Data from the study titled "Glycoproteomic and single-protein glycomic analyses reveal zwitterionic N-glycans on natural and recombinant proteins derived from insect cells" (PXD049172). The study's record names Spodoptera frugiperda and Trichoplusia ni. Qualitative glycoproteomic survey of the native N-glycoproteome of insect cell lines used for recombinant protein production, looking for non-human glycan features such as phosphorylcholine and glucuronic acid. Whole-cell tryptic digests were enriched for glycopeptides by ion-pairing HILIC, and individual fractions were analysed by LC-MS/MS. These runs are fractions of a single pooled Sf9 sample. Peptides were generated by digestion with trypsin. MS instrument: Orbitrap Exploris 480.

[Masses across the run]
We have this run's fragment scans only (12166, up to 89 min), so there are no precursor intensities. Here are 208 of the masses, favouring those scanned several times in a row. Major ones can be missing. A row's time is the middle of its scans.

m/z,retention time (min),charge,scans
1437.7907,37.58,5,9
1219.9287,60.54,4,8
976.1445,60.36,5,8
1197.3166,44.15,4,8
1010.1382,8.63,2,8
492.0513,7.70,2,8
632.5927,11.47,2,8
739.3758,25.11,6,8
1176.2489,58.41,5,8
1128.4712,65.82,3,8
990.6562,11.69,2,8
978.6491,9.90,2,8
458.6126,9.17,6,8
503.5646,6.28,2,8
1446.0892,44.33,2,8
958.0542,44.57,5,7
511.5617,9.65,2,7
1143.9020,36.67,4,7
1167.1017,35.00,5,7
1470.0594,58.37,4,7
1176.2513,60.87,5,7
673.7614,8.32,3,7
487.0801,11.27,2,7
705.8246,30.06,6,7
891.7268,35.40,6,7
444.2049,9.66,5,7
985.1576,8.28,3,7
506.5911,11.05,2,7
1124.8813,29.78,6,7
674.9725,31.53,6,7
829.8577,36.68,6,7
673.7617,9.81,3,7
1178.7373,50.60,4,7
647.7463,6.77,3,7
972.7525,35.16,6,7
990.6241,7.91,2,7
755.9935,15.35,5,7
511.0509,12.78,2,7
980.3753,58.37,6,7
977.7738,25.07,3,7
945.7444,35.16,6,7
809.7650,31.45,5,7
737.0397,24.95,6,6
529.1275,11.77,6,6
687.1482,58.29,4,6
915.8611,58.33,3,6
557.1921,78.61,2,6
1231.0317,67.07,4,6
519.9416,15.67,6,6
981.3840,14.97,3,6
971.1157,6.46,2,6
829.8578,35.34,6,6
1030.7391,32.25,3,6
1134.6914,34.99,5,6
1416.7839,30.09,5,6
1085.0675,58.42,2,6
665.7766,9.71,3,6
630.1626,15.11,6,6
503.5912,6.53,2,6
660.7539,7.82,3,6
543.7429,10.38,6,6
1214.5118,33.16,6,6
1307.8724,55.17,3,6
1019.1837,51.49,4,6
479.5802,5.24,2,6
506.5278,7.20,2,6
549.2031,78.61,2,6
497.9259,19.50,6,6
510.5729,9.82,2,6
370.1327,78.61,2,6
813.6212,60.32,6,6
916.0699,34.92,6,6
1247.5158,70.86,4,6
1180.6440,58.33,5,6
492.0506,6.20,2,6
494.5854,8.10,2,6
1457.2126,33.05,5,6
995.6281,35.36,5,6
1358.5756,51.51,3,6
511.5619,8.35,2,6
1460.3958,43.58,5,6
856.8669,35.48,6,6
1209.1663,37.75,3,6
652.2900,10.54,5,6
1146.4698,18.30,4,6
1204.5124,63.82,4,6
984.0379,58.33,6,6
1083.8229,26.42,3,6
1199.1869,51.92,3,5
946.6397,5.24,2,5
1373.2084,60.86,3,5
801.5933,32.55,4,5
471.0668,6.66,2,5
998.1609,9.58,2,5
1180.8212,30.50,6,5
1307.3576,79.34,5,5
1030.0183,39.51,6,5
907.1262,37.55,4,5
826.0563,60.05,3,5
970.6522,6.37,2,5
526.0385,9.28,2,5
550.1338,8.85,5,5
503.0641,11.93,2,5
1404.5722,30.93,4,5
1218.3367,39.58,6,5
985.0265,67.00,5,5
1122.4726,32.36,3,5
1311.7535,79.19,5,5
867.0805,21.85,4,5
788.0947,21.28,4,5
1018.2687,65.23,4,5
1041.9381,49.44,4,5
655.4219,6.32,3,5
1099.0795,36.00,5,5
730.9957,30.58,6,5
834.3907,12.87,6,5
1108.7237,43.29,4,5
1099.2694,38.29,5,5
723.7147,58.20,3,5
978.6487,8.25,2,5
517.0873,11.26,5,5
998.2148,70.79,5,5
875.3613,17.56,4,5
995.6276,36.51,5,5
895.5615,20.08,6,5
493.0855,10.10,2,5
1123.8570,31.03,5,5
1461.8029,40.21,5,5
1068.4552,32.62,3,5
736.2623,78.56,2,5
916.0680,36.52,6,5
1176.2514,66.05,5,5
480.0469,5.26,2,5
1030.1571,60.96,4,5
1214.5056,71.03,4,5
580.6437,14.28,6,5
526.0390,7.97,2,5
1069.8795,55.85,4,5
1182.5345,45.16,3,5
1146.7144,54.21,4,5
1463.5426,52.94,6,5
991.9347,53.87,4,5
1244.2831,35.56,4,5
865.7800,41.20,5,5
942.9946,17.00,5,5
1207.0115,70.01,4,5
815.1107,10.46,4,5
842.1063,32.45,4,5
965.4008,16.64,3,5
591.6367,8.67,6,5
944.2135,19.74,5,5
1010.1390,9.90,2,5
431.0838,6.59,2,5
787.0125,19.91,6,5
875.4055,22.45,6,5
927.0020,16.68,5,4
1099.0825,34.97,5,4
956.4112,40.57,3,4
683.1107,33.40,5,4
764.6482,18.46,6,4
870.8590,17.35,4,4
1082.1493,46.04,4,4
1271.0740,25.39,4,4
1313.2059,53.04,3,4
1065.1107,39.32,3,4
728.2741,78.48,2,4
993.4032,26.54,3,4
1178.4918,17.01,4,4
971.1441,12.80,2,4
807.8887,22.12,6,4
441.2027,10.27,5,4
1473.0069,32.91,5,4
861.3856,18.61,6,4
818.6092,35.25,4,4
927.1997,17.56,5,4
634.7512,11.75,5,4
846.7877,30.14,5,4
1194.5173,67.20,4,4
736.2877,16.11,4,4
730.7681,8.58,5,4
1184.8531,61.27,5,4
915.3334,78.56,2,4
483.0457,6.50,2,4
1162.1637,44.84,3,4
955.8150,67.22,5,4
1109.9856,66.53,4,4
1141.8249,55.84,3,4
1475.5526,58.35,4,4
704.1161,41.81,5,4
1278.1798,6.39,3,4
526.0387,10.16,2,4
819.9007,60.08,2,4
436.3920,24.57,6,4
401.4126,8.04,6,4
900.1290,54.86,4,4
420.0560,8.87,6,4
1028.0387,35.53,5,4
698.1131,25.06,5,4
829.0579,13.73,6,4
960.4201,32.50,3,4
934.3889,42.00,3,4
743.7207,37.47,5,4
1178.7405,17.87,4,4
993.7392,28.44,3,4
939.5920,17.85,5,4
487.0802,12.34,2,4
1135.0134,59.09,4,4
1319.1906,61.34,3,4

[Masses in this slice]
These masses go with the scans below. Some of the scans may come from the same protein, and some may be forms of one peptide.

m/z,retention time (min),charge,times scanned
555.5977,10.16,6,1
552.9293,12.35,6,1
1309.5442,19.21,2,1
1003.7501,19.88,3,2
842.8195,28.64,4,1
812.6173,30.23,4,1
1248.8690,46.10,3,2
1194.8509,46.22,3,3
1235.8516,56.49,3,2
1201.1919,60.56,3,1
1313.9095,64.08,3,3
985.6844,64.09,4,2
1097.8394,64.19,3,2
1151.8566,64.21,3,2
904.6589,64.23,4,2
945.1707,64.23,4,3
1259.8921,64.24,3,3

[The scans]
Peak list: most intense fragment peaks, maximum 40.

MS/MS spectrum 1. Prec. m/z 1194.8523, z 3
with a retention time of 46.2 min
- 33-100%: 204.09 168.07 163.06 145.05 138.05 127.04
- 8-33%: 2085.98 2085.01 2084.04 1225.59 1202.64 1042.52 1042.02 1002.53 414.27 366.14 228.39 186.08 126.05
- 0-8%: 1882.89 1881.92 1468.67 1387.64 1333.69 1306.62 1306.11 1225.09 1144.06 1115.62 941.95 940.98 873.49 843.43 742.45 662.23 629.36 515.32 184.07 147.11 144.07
Peak identities: no ion series assigned
First choice: no peptide assigned

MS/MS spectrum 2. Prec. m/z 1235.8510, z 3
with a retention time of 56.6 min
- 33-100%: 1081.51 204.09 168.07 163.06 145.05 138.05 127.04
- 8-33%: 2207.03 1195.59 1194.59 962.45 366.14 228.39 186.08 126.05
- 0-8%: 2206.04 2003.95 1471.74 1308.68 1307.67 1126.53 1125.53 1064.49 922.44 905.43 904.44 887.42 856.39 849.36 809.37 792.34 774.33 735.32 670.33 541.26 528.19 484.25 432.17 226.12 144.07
Peak identities: no ion series assigned
First choice: no confident match

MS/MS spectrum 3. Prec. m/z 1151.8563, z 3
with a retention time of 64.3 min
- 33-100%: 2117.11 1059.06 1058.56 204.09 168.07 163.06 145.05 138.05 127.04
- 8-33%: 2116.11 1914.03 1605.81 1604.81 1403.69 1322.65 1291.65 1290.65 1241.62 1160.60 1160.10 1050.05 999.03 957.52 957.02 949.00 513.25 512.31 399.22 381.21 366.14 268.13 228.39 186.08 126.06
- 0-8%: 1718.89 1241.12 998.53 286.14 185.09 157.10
Peak identities: {"138.05": "HexNAc fragment", "157.10": "a(2)", "168.07": "HexNAc-2H2O", "185.09": "b(2)", "186.08": "HexNAc-H2O", "204.09": "HexNAc", "268.13": "b(3)-H2O", "286.14": "b(3)", "366.14": "HexHexNAc", "381.21": "b(4)-H2O", "399.22": "b(4)", "512.31": "b(5)", "513.25": "y(4)", "957.02": "Y0 2+", "957.52": "Y0 2+ isotope", "1058.56": "Y1 2+", "1059.06": "Y1 2+ isotope", "1160.10": "Y2 2+", "1241.12": "Y3 2+", "2116.11": "Y1", "2117.11": "Y1 isotope"}
First choice: SPTLLSNLTFLNVSHNR, carrying an N-glycan of composition HexNAc2Hex7 (+1540.529 Da) at an undetermined site (prob. 90%)

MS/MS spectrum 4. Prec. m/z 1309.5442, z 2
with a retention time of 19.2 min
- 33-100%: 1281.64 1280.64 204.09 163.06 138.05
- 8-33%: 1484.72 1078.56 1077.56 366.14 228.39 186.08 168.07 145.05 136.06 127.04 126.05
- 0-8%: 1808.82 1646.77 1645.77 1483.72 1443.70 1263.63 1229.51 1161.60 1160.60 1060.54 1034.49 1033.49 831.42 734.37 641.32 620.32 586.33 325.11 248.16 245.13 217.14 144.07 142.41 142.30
Peak identities: {"138.05": "HexNAc fragment", "144.07": "HexNAc fragment", "168.07": "HexNAc-2H2O", "186.08": "HexNAc-H2O", "204.09": "HexNAc", "217.14": "a(2)", "245.13": "b(2)", "248.16": "y(2)", "366.14": "HexHexNAc", "620.32": "y(6)", "734.37": "y(7)", "1077.56": "Y0", "1078.56": "Y0 isotope", "1280.64": "Y1", "1281.64": "Y1 isotope", "1483.72": "Y2", "1484.72": "Y2 isotope", "1645.77": "Y3"}
First choice: MLVN(+1540.53)GTVDTK (prob. 90%)

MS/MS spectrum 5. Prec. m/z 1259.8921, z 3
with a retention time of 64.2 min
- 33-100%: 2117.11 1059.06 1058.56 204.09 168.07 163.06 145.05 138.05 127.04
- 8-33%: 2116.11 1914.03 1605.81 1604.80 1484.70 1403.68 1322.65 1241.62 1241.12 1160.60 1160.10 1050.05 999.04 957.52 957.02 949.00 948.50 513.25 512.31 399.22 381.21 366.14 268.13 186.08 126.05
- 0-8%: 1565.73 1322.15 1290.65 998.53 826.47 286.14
Peak identities: {"138.05": "HexNAc fragment", "168.07": "HexNAc-2H2O", "186.08": "HexNAc-H2O", "204.09": "HexNAc", "268.13": "b(3)-H2O", "286.14": "b(3)", "366.14": "HexHexNAc", "381.21": "b(4)-H2O", "399.22": "b(4)", "512.31": "b(5)", "513.25": "y(4)", "826.47": "b(8)", "957.02": "Y0 2+", "957.52": "Y0 2+ isotope", "1058.56": "Y1 2+", "1059.06": "Y1 2+ isotope", "1160.10": "Y2 2+", "1160.60": "Y2 2+ isotope", "1241.12": "Y3 2+", "1322.15": "Y4 2+", "2116.11": "Y1", "2117.11": "Y1 isotope"}
First choice: SPTLLSNLTFLNVSHNR plus an N-glycan of composition HexNAc2Hex9 (+1864.634 Da), site not determined (prob. 90%)

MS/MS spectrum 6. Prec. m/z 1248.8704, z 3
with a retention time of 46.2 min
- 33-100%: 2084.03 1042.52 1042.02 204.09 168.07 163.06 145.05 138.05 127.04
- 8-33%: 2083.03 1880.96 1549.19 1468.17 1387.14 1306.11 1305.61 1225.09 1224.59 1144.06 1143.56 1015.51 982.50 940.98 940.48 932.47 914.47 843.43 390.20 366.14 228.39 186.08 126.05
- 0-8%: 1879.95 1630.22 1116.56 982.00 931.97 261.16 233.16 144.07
Peak identities: {"138.05": "HexNAc fragment", "144.07": "HexNAc fragment", "168.07": "HexNAc-2H2O", "186.08": "HexNAc-H2O", "204.09": "HexNAc", "233.16": "a(2)", "261.16": "b(2)", "366.14": "HexHexNAc", "390.20": "b(3)", "843.43": "y(7)", "914.47": "y(8)", "940.48": "Y0 2+", "940.98": "Y0 2+ isotope", "1015.51": "y(9)", "1042.02": "Y1 2+", "1042.52": "Y1 2+ isotope", "1116.56": "y(10)", "1143.56": "Y2 2+", "1144.06": "Y2 2+ isotope", "1224.59": "Y3 2+", "1225.09": "Y3 2+ isotope", "1305.61": "Y4 2+", "1306.11": "Y4 2+ isotope", "1879.95": "Y0", "1880.96": "Y0 isotope", "2083.03": "Y1", "2084.03": "Y1 isotope"}
First choice: IFELFN(+1864.63)TTAPEKQEGR (prob. 90%)

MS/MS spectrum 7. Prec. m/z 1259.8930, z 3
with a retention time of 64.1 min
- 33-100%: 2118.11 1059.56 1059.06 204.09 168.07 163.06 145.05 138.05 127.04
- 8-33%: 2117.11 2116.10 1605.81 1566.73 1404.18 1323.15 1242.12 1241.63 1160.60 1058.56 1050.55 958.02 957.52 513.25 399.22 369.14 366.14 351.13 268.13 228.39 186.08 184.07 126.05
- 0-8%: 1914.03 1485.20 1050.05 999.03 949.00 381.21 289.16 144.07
Peak identities: no ion series assigned
First choice: unassigned

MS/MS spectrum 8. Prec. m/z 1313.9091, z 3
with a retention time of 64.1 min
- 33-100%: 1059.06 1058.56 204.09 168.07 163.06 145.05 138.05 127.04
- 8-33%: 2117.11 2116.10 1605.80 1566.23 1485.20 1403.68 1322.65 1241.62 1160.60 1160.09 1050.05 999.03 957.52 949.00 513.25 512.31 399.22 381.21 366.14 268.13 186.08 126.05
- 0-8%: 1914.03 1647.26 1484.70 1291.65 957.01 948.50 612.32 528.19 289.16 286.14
Peak identities: {"138.05": "HexNAc fragment", "168.07": "HexNAc-2H2O", "186.08": "HexNAc-H2O", "204.09": "HexNAc", "268.13": "b(3)-H2O", "286.14": "b(3)", "289.16": "y(2)", "366.14": "HexHexNAc", "381.21": "b(4)-H2O", "399.22": "b(4)", "512.31": "b(5)", "513.25": "y(4)", "528.19": "Hex2HexNAc", "612.32": "y(5)", "957.01": "Y0 2+", "957.52": "Y0 2+ isotope", "1058.56": "Y1 2+", "1059.06": "Y1 2+ isotope", "1160.09": "Y2 2+", "1160.60": "Y2 2+ isotope", "2116.10": "Y1", "2117.11": "Y1 isotope"}
First choice: SPTLLSNLTFLNVSHNR plus an N-glycan of composition HexNAc2Hex10 (+2026.687 Da), site not determined (prob. 90%)

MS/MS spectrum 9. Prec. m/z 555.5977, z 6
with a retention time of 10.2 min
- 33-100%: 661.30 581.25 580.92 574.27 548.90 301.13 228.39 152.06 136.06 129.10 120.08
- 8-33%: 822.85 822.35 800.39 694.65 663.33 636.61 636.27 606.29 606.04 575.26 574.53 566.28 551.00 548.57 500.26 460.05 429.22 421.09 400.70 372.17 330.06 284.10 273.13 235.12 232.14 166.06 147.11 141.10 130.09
Peak identities: {"232.14": "y(2)", "273.13": "a(2)", "301.13": "b(2)", "372.17": "b(3)", "400.70": "b(7) 2+", "429.22": "PPPH internal", "500.26": "PPPAH internal", "566.28": "b(5)", "574.27": "y(6)", "661.30": "y(7)", "663.33": "b(6)", "800.39": "b(7)"}
First choice: YHAPPPHPPPAHTPHQHHQQQM(+15.99)VSGGNNGR selected as M+1 (prob. 75%) / something else (prob. 25%)

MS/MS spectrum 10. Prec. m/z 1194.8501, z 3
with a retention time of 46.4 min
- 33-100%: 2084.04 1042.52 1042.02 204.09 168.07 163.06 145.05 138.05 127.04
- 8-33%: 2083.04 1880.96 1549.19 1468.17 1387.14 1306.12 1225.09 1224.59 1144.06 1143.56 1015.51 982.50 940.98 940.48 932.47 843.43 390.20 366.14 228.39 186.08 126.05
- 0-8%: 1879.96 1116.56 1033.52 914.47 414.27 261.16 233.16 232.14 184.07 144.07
Peak identities: {"138.05": "HexNAc fragment", "144.07": "HexNAc fragment", "168.07": "HexNAc-2H2O", "186.08": "HexNAc-H2O", "204.09": "HexNAc", "232.14": "y(2)", "233.16": "a(2)", "261.16": "b(2)", "366.14": "HexHexNAc", "390.20": "b(3)", "843.43": "y(7)", "914.47": "y(8)", "940.48": "Y0 2+", "940.98": "Y0 2+ isotope", "1015.51": "y(9)", "1042.02": "Y1 2+", "1042.52": "Y1 2+ isotope", "1116.56": "y(10)", "1143.56": "Y2 2+", "1144.06": "Y2 2+ isotope", "1224.59": "Y3 2+", "1225.09": "Y3 2+ isotope", "1879.96": "Y0", "1880.96": "Y0 isotope", "2083.04": "Y1", "2084.04": "Y1 isotope"}
First choice: IFELFN(+1702.58)TTAPEKQEGR (prob. 90%)

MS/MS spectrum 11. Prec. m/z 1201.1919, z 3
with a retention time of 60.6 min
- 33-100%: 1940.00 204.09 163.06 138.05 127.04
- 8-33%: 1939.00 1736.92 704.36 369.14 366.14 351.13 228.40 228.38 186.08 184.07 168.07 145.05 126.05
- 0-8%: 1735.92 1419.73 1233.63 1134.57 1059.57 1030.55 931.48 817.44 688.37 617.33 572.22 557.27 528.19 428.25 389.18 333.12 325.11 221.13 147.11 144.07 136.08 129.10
Peak identities: {"129.10": "y(1)-H2O", "138.05": "HexNAc fragment", "144.07": "HexNAc fragment", "147.11": "y(1)", "168.07": "HexNAc-2H2O", "186.08": "HexNAc-H2O", "204.09": "HexNAc", "221.13": "a(2)", "366.14": "HexHexNAc", "389.18": "b(4)-H2O", "528.19": "Hex2HexNAc", "617.33": "y(5)", "688.37": "b(7)-H2O", "704.36": "y(6)", "817.44": "y(7)", "931.48": "y(8)", "1030.55": "y(9)", "1233.63": "b(12)", "1735.92": "Y0", "1736.92": "Y0 isotope", "1939.00": "Y1", "1940.00": "Y1 isotope"}
First choice: TFSALSVVN(+1864.63)LSNNEIK selected as M+1 (prob. 90%)

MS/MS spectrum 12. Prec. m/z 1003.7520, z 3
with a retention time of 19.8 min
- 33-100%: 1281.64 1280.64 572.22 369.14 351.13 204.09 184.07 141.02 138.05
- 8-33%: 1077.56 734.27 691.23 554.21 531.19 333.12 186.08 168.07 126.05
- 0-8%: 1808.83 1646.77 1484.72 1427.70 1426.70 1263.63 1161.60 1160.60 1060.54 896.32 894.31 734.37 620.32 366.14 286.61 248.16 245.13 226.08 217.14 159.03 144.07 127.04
Peak identities: {"138.05": "HexNAc fragment", "144.07": "HexNAc fragment", "168.07": "HexNAc-2H2O", "186.08": "HexNAc-H2O", "204.09": "HexNAc", "217.14": "a(2)", "245.13": "b(2)", "248.16": "y(2)", "366.14": "HexHexNAc", "620.32": "y(6)", "734.37": "y(7)", "1077.56": "Y0", "1280.64": "Y1", "1281.64": "Y1 isotope", "1426.70": "Y1+Fuc", "1427.70": "Y1+Fuc isotope"}
First choice: MLVN(+1930.69)GTVDTK selected as M+1 (prob. 90%)

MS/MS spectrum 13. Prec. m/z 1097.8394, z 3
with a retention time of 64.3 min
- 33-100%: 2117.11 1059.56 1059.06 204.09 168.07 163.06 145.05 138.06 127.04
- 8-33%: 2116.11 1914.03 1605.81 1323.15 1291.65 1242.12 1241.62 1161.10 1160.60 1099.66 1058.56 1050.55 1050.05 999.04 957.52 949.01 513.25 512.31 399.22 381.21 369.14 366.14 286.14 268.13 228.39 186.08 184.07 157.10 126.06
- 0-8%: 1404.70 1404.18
Peak identities: no ion series assigned
First choice: not identified

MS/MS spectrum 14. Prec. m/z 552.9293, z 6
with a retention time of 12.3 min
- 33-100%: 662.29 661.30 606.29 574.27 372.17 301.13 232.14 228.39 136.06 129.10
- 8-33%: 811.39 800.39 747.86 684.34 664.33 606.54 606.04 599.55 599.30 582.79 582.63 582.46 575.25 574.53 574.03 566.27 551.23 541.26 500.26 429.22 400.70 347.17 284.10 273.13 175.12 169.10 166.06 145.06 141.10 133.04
Peak identities: {"175.12": "y(1)", "232.14": "y(2)", "273.13": "a(2)", "301.13": "b(2)", "347.17": "y(3)", "372.17": "b(3)", "400.70": "b(7) 2+", "429.22": "PPPH internal", "500.26": "PPPAH internal", "566.27": "b(5)", "575.25": "y(6)", "662.29": "y(7)", "800.39": "b(7)"}
First choice: YHAPPPHPPPAHTPHQHHQQQMVSGGNN(+0.98)GR (prob. 85%) / something else (prob. 15%)

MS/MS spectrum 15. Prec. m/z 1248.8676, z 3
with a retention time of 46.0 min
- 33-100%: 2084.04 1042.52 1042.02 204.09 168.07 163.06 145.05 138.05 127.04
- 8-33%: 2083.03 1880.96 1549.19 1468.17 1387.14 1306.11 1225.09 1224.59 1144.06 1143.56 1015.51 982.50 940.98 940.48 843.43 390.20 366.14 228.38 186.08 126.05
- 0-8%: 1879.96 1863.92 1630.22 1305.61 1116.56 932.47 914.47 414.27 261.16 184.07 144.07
Peak identities: {"138.05": "HexNAc fragment", "144.07": "HexNAc fragment", "168.07": "HexNAc-2H2O", "186.08": "HexNAc-H2O", "204.09": "HexNAc", "261.16": "b(2)", "366.14": "HexHexNAc", "390.20": "b(3)", "843.43": "y(7)", "914.47": "y(8)", "940.48": "Y0 2+", "940.98": "Y0 2+ isotope", "1015.51": "y(9)", "1042.02": "Y1 2+", "1042.52": "Y1 2+ isotope", "1116.56": "y(10)", "1143.56": "Y2 2+", "1144.06": "Y2 2+ isotope", "1224.59": "Y3 2+", "1225.09": "Y3 2+ isotope", "1305.61": "Y4 2+", "1306.11": "Y4 2+ isotope", "1879.96": "Y0", "1880.96": "Y0 isotope", "2083.03": "Y1", "2084.04": "Y1 isotope"}
First choice: IFELFN(+1864.63)TTAPEKQEGR (prob. 90%)

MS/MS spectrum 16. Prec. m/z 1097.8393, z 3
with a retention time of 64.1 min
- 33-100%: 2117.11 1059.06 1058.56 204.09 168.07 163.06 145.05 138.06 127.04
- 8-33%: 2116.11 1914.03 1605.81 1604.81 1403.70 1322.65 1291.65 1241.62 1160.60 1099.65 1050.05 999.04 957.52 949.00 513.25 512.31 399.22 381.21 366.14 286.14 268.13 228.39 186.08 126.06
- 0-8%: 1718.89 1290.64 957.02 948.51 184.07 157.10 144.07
Peak identities: {"138.06": "HexNAc fragment", "144.07": "HexNAc fragment", "157.10": "a(2)", "168.07": "HexNAc-2H2O", "186.08": "HexNAc-H2O", "204.09": "HexNAc", "268.13": "b(3)-H2O", "286.14": "b(3)", "366.14": "HexHexNAc", "381.21": "b(4)-H2O", "399.22": "b(4)", "512.31": "b(5)", "513.25": "y(4)", "957.02": "Y0 2+", "1058.56": "Y1 2+", "1059.06": "Y1 2+ isotope", "2116.11": "Y1", "2117.11": "Y1 isotope"}
First choice: SPTLLSNLTFLNVSHNR plus an N-glycan of composition HexNAc2Hex6 (+1378.476 Da), site not determined (prob. 90%)

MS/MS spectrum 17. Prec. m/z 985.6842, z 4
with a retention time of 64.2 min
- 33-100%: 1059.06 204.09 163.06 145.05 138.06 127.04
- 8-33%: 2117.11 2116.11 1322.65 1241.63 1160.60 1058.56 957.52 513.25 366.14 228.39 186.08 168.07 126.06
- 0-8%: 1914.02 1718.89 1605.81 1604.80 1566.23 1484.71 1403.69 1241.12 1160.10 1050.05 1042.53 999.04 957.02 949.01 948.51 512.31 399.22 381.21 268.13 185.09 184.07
Peak identities: {"138.06": "HexNAc fragment", "168.07": "HexNAc-2H2O", "185.09": "b(2)", "186.08": "HexNAc-H2O", "204.09": "HexNAc", "268.13": "b(3)-H2O", "366.14": "HexHexNAc", "381.21": "b(4)-H2O", "399.22": "b(4)", "512.31": "b(5)", "513.25": "y(4)", "957.02": "Y0 2+", "1058.56": "Y1 2+", "1059.06": "Y1 2+ isotope", "1160.10": "Y2 2+", "1160.60": "Y2 2+ isotope", "1241.12": "Y3 2+", "1241.63": "Y3 2+ isotope", "2116.11": "Y1", "2117.11": "Y1 isotope"}
First choice: SPTLLSNLTFLNVSHNR and an N-glycan of composition HexNAc2Hex10 (+2026.687 Da), position not fixed by the fragments (prob. 90%)

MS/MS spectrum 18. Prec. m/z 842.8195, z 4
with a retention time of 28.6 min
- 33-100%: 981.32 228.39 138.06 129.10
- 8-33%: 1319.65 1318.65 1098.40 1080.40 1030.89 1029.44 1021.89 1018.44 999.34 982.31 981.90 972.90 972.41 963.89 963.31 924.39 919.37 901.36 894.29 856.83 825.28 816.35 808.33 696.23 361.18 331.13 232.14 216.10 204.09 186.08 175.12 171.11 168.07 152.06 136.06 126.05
Peak identities: no ion series assigned
First choice: no confident match

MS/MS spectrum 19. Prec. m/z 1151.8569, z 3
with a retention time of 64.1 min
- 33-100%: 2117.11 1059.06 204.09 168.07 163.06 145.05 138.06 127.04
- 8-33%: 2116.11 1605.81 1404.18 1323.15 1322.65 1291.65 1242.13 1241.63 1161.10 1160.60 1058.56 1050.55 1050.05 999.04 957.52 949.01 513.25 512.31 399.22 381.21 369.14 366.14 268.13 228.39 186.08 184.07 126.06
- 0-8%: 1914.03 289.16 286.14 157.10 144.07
Peak identities: no ion series assigned
First choice: no confident match

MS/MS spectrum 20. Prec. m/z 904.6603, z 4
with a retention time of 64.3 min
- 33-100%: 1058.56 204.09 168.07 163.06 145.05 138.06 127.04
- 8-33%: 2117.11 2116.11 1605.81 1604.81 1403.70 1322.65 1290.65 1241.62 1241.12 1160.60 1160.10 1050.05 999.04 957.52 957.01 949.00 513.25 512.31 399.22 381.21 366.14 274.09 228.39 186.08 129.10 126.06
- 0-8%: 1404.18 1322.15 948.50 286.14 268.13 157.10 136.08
Peak identities: {"138.06": "HexNAc fragment", "157.10": "a(2)", "168.07": "HexNAc-2H2O", "186.08": "HexNAc-H2O", "204.09": "HexNAc", "268.13": "b(3)-H2O", "286.14": "b(3)", "366.14": "HexHexNAc", "381.21": "b(4)-H2O", "399.22": "b(4)", "512.31": "b(5)", "513.25": "y(4)", "957.01": "Y0 2+", "957.52": "Y0 2+ isotope", "1058.56": "Y1 2+", "1160.10": "Y2 2+", "1160.60": "Y2 2+ isotope", "1241.12": "Y3 2+", "1241.62": "Y3 2+ isotope", "1322.15": "Y4 2+", "1322.65": "Y4 2+ isotope", "2116.11": "Y1", "2117.11": "Y1 isotope"}
First choice: SPTLLSNLTFLNVSHNR plus an N-glycan near 1703 Da; its composition is open (prob. 90%)

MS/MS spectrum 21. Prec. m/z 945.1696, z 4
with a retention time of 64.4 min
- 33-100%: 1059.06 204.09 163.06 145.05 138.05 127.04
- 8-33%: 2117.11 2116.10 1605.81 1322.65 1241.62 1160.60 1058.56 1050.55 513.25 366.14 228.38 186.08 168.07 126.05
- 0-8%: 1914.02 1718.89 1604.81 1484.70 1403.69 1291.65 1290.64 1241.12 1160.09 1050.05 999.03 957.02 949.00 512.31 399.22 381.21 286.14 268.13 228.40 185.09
Peak identities: {"138.05": "HexNAc fragment", "168.07": "HexNAc-2H2O", "185.09": "b(2)", "186.08": "HexNAc-H2O", "204.09": "HexNAc", "268.13": "b(3)-H2O", "286.14": "b(3)", "366.14": "HexHexNAc", "381.21": "b(4)-H2O", "399.22": "b(4)", "512.31": "b(5)", "513.25": "y(4)", "957.02": "Y0 2+", "1058.56": "Y1 2+", "1059.06": "Y1 2+ isotope", "1160.09": "Y2 2+", "1160.60": "Y2 2+ isotope", "1241.12": "Y3 2+", "2116.10": "Y1", "2117.11": "Y1 isotope"}
First choice: SPTLLSNLTFLNVSHNR and an N-glycan of composition HexNAc2Hex9 (+1864.634 Da), position not fixed by the fragments (prob. 90%)

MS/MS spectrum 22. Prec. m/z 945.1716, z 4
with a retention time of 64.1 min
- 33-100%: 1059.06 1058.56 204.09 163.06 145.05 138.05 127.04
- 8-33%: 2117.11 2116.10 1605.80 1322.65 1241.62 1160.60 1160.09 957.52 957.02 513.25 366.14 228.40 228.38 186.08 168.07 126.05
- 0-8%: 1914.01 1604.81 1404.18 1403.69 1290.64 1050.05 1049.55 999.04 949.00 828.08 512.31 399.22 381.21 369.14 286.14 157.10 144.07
Peak identities: {"138.05": "HexNAc fragment", "144.07": "HexNAc fragment", "157.10": "a(2)", "168.07": "HexNAc-2H2O", "186.08": "HexNAc-H2O", "204.09": "HexNAc", "286.14": "b(3)", "366.14": "HexHexNAc", "381.21": "b(4)-H2O", "399.22": "b(4)", "512.31": "b(5)", "513.25": "y(4)", "957.02": "Y0 2+", "957.52": "Y0 2+ isotope", "1058.56": "Y1 2+", "1059.06": "Y1 2+ isotope", "1160.09": "Y2 2+", "1160.60": "Y2 2+ isotope", "2116.10": "Y1", "2117.11": "Y1 isotope"}
First choice: SPTLLSNLTFLNVSHNR plus an N-glycan of composition HexNAc2Hex9 (+1864.634 Da), site not determined (prob. 90%)

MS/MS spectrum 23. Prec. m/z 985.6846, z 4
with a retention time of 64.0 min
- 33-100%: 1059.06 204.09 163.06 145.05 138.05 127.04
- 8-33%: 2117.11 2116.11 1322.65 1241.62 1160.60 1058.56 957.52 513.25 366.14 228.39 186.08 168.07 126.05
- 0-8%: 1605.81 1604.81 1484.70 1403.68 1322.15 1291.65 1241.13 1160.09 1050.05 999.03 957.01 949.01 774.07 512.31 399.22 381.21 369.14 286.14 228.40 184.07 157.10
Peak identities: {"138.05": "HexNAc fragment", "157.10": "a(2)", "168.07": "HexNAc-2H2O", "186.08": "HexNAc-H2O", "204.09": "HexNAc", "286.14": "b(3)", "366.14": "HexHexNAc", "381.21": "b(4)-H2O", "399.22": "b(4)", "512.31": "b(5)", "513.25": "y(4)", "957.01": "Y0 2+", "957.52": "Y0 2+ isotope", "1058.56": "Y1 2+", "1059.06": "Y1 2+ isotope", "1160.09": "Y2 2+", "1160.60": "Y2 2+ isotope", "1241.13": "Y3 2+", "1322.15": "Y4 2+", "2116.11": "Y1", "2117.11": "Y1 isotope"}
First choice: SPTLLSNLTFLNVSHNR with an N-glycan of composition HexNAc2Hex10 (+2026.687 Da) (unlocalised) (prob. 90%)

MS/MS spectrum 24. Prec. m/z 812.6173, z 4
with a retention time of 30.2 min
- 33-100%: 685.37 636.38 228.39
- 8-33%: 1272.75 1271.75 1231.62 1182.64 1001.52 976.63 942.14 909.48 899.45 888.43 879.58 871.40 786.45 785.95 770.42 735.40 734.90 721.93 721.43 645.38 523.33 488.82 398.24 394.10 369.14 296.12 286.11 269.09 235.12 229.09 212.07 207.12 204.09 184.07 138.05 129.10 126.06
Peak identities: {"129.10": "y(1)-H2O", "207.12": "PH-CO internal", "212.07": "b(2)-NH3", "229.09": "b(2)", "235.12": "PH internal", "269.09": "b(3)-NH3", "286.11": "b(3)", "394.10": "PES(+79.97) internal", "398.24": "y(4)", "488.82": "y(9) 2+", "523.33": "y(10)-H3PO4 2+", "636.38": "y(12)-H3PO4 2+", "685.37": "y(12) 2+", "721.43": "y(14)-H3PO4 2+", "721.93": "y(14)-H3PO4 2+ isotope", "734.90": "y(13) 2+", "735.40": "y(13) 2+ isotope", "770.42": "y(14) 2+", "785.95": "y(15)-H3PO4 2+", "786.45": "y(15)-H3PO4 2+ isotope", "871.40": "b(9)-NH3", "879.58": "y(8)", "888.43": "b(9)", "976.63": "y(9)", "1001.52": "b(10)", "1271.75": "y(12)-H3PO4", "1272.75": "y(12)-H3PO4 isotope"}
First choice: NNGAPHPTVLS(+79.97)S(+79.97)DEEAVPES(+79.97)PPKKKPGPK (prob. 85%) / something else (prob. 15%)

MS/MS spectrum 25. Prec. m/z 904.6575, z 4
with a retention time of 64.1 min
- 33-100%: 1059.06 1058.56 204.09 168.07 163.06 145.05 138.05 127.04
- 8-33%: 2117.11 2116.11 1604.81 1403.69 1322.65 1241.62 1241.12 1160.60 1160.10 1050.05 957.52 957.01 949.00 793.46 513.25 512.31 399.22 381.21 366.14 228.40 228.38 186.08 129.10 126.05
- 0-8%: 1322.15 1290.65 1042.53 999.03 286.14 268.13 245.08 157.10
Peak identities: {"138.05": "HexNAc fragment", "157.10": "a(2)", "168.07": "HexNAc-2H2O", "186.08": "HexNAc-H2O", "204.09": "HexNAc", "268.13": "b(3)-H2O", "286.14": "b(3)", "366.14": "HexHexNAc", "381.21": "b(4)-H2O", "399.22": "b(4)", "512.31": "b(5)", "513.25": "y(4)", "957.01": "Y0 2+", "957.52": "Y0 2+ isotope", "1058.56": "Y1 2+", "1059.06": "Y1 2+ isotope", "1160.10": "Y2 2+", "1160.60": "Y2 2+ isotope", "1241.12": "Y3 2+", "1241.62": "Y3 2+ isotope", "1322.15": "Y4 2+", "1322.65": "Y4 2+ isotope", "2116.11": "Y1", "2117.11": "Y1 isotope"}
First choice: SPTLLSNLTFLNVSHNR and an N-glycan of composition HexNAc2Hex8 (+1702.581 Da), position not fixed by the fragments (prob. 90%)

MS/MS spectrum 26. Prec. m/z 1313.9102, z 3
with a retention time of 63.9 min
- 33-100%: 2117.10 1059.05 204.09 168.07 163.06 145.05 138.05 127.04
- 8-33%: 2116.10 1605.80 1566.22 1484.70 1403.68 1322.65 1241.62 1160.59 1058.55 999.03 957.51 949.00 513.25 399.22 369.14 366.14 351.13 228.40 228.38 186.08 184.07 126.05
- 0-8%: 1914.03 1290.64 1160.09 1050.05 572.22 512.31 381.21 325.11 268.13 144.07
Peak identities: no ion series assigned
First choice: no reliable match

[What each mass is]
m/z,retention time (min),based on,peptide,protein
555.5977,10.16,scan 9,YHAPPPHPPPAHTPHQHHQQQM(+15.99)VSGGNNGR selected as M+1 (uncertain),"SFRICE_004825 (A0A2H1W4K0), if the peptide is right"
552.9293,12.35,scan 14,YHAPPPHPPPAHTPHQHHQQQMVSGGNN(+0.98)GR,SFRICE_004825 (A0A2H1W4K0)
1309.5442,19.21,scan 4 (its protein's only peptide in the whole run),MLVN(+1540.53)GTVDTK,ABC-type glutathione-S-conjugate transporter (A0A9R0CYZ4) (rests on one peptide)
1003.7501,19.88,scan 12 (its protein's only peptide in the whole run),MLVN(+1930.69)GTVDTK selected as M+1,ABC-type glutathione-S-conjugate transporter (A0A9R0CYZ4) (rests on one peptide)
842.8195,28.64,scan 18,unassigned,-
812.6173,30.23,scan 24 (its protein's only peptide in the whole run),NNGAPHPTVLS(+79.97)S(+79.97)DEEAVPES(+79.97)PPKKKPGPK,DNA topoisomerase 2 (A0A2H1VFE3) (rests on one peptide)
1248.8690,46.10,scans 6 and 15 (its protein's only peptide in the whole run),IFELFN(+1864.63)TTAPEKQEGR,Hemolin (A0A9R0EJ88) (rests on one peptide)
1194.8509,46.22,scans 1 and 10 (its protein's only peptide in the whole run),IFELFN(+1702.58)TTAPEKQEGR,Hemolin (A0A9R0EJ88) (rests on one peptide)
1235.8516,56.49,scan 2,unassigned,-
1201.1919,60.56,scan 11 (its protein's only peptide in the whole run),TFSALSVVN(+1864.63)LSNNEIK selected as M+1,SFRICE_008314 (A0A2H1WAL2) (rests on one peptide)
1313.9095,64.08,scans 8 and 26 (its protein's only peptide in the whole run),"SPTLLSNLTFLNVSHNR, carrying an N-glycan of composition HexNAc2Hex10 (+2026.687 Da) at an undetermined site",SFRICE_008314 (A0A2H1WAL2) (rests on one peptide)
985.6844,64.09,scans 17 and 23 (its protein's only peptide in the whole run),SPTLLSNLTFLNVSHNR with an N-glycan of composition HexNAc2Hex10 (+2026.687 Da); the site is not settled,SFRICE_008314 (A0A2H1WAL2) (rests on one peptide)
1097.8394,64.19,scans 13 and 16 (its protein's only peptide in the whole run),"SPTLLSNLTFLNVSHNR, carrying an N-glycan of composition HexNAc2Hex6 (+1378.476 Da) at an undetermined site",SFRICE_008314 (A0A2H1WAL2) (rests on one peptide)
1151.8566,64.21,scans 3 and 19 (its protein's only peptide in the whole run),"SPTLLSNLTFLNVSHNR plus an N-glycan of composition HexNAc2Hex7 (+1540.529 Da), site not determined",SFRICE_008314 (A0A2H1WAL2) (rests on one peptide)
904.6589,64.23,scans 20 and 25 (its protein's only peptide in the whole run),SPTLLSNLTFLNVSHNR carrying about 1703 Da of N-glycan of unsettled composition,SFRICE_008314 (A0A2H1WAL2) (rests on one peptide)
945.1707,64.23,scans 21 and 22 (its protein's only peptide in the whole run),SPTLLSNLTFLNVSHNR with an N-glycan of composition HexNAc2Hex9 (+1864.634 Da); the site is not settled,SFRICE_008314 (A0A2H1WAL2) (rests on one peptide)
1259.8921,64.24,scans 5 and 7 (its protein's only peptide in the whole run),"SPTLLSNLTFLNVSHNR, carrying an N-glycan of composition HexNAc2Hex9 (+1864.634 Da) at an undetermined site",SFRICE_008314 (A0A2H1WAL2) (rests on one peptide)

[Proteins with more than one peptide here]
- Scans 3, 5, 8, 11, 16, 17, 20, 21, 22, 23 and 25: 2 peptides of SFRICE_008314 (SFRICE_008314, A0A2H1WAL2). These scans cover residues 430-445 and 527-543 of its 886 residues.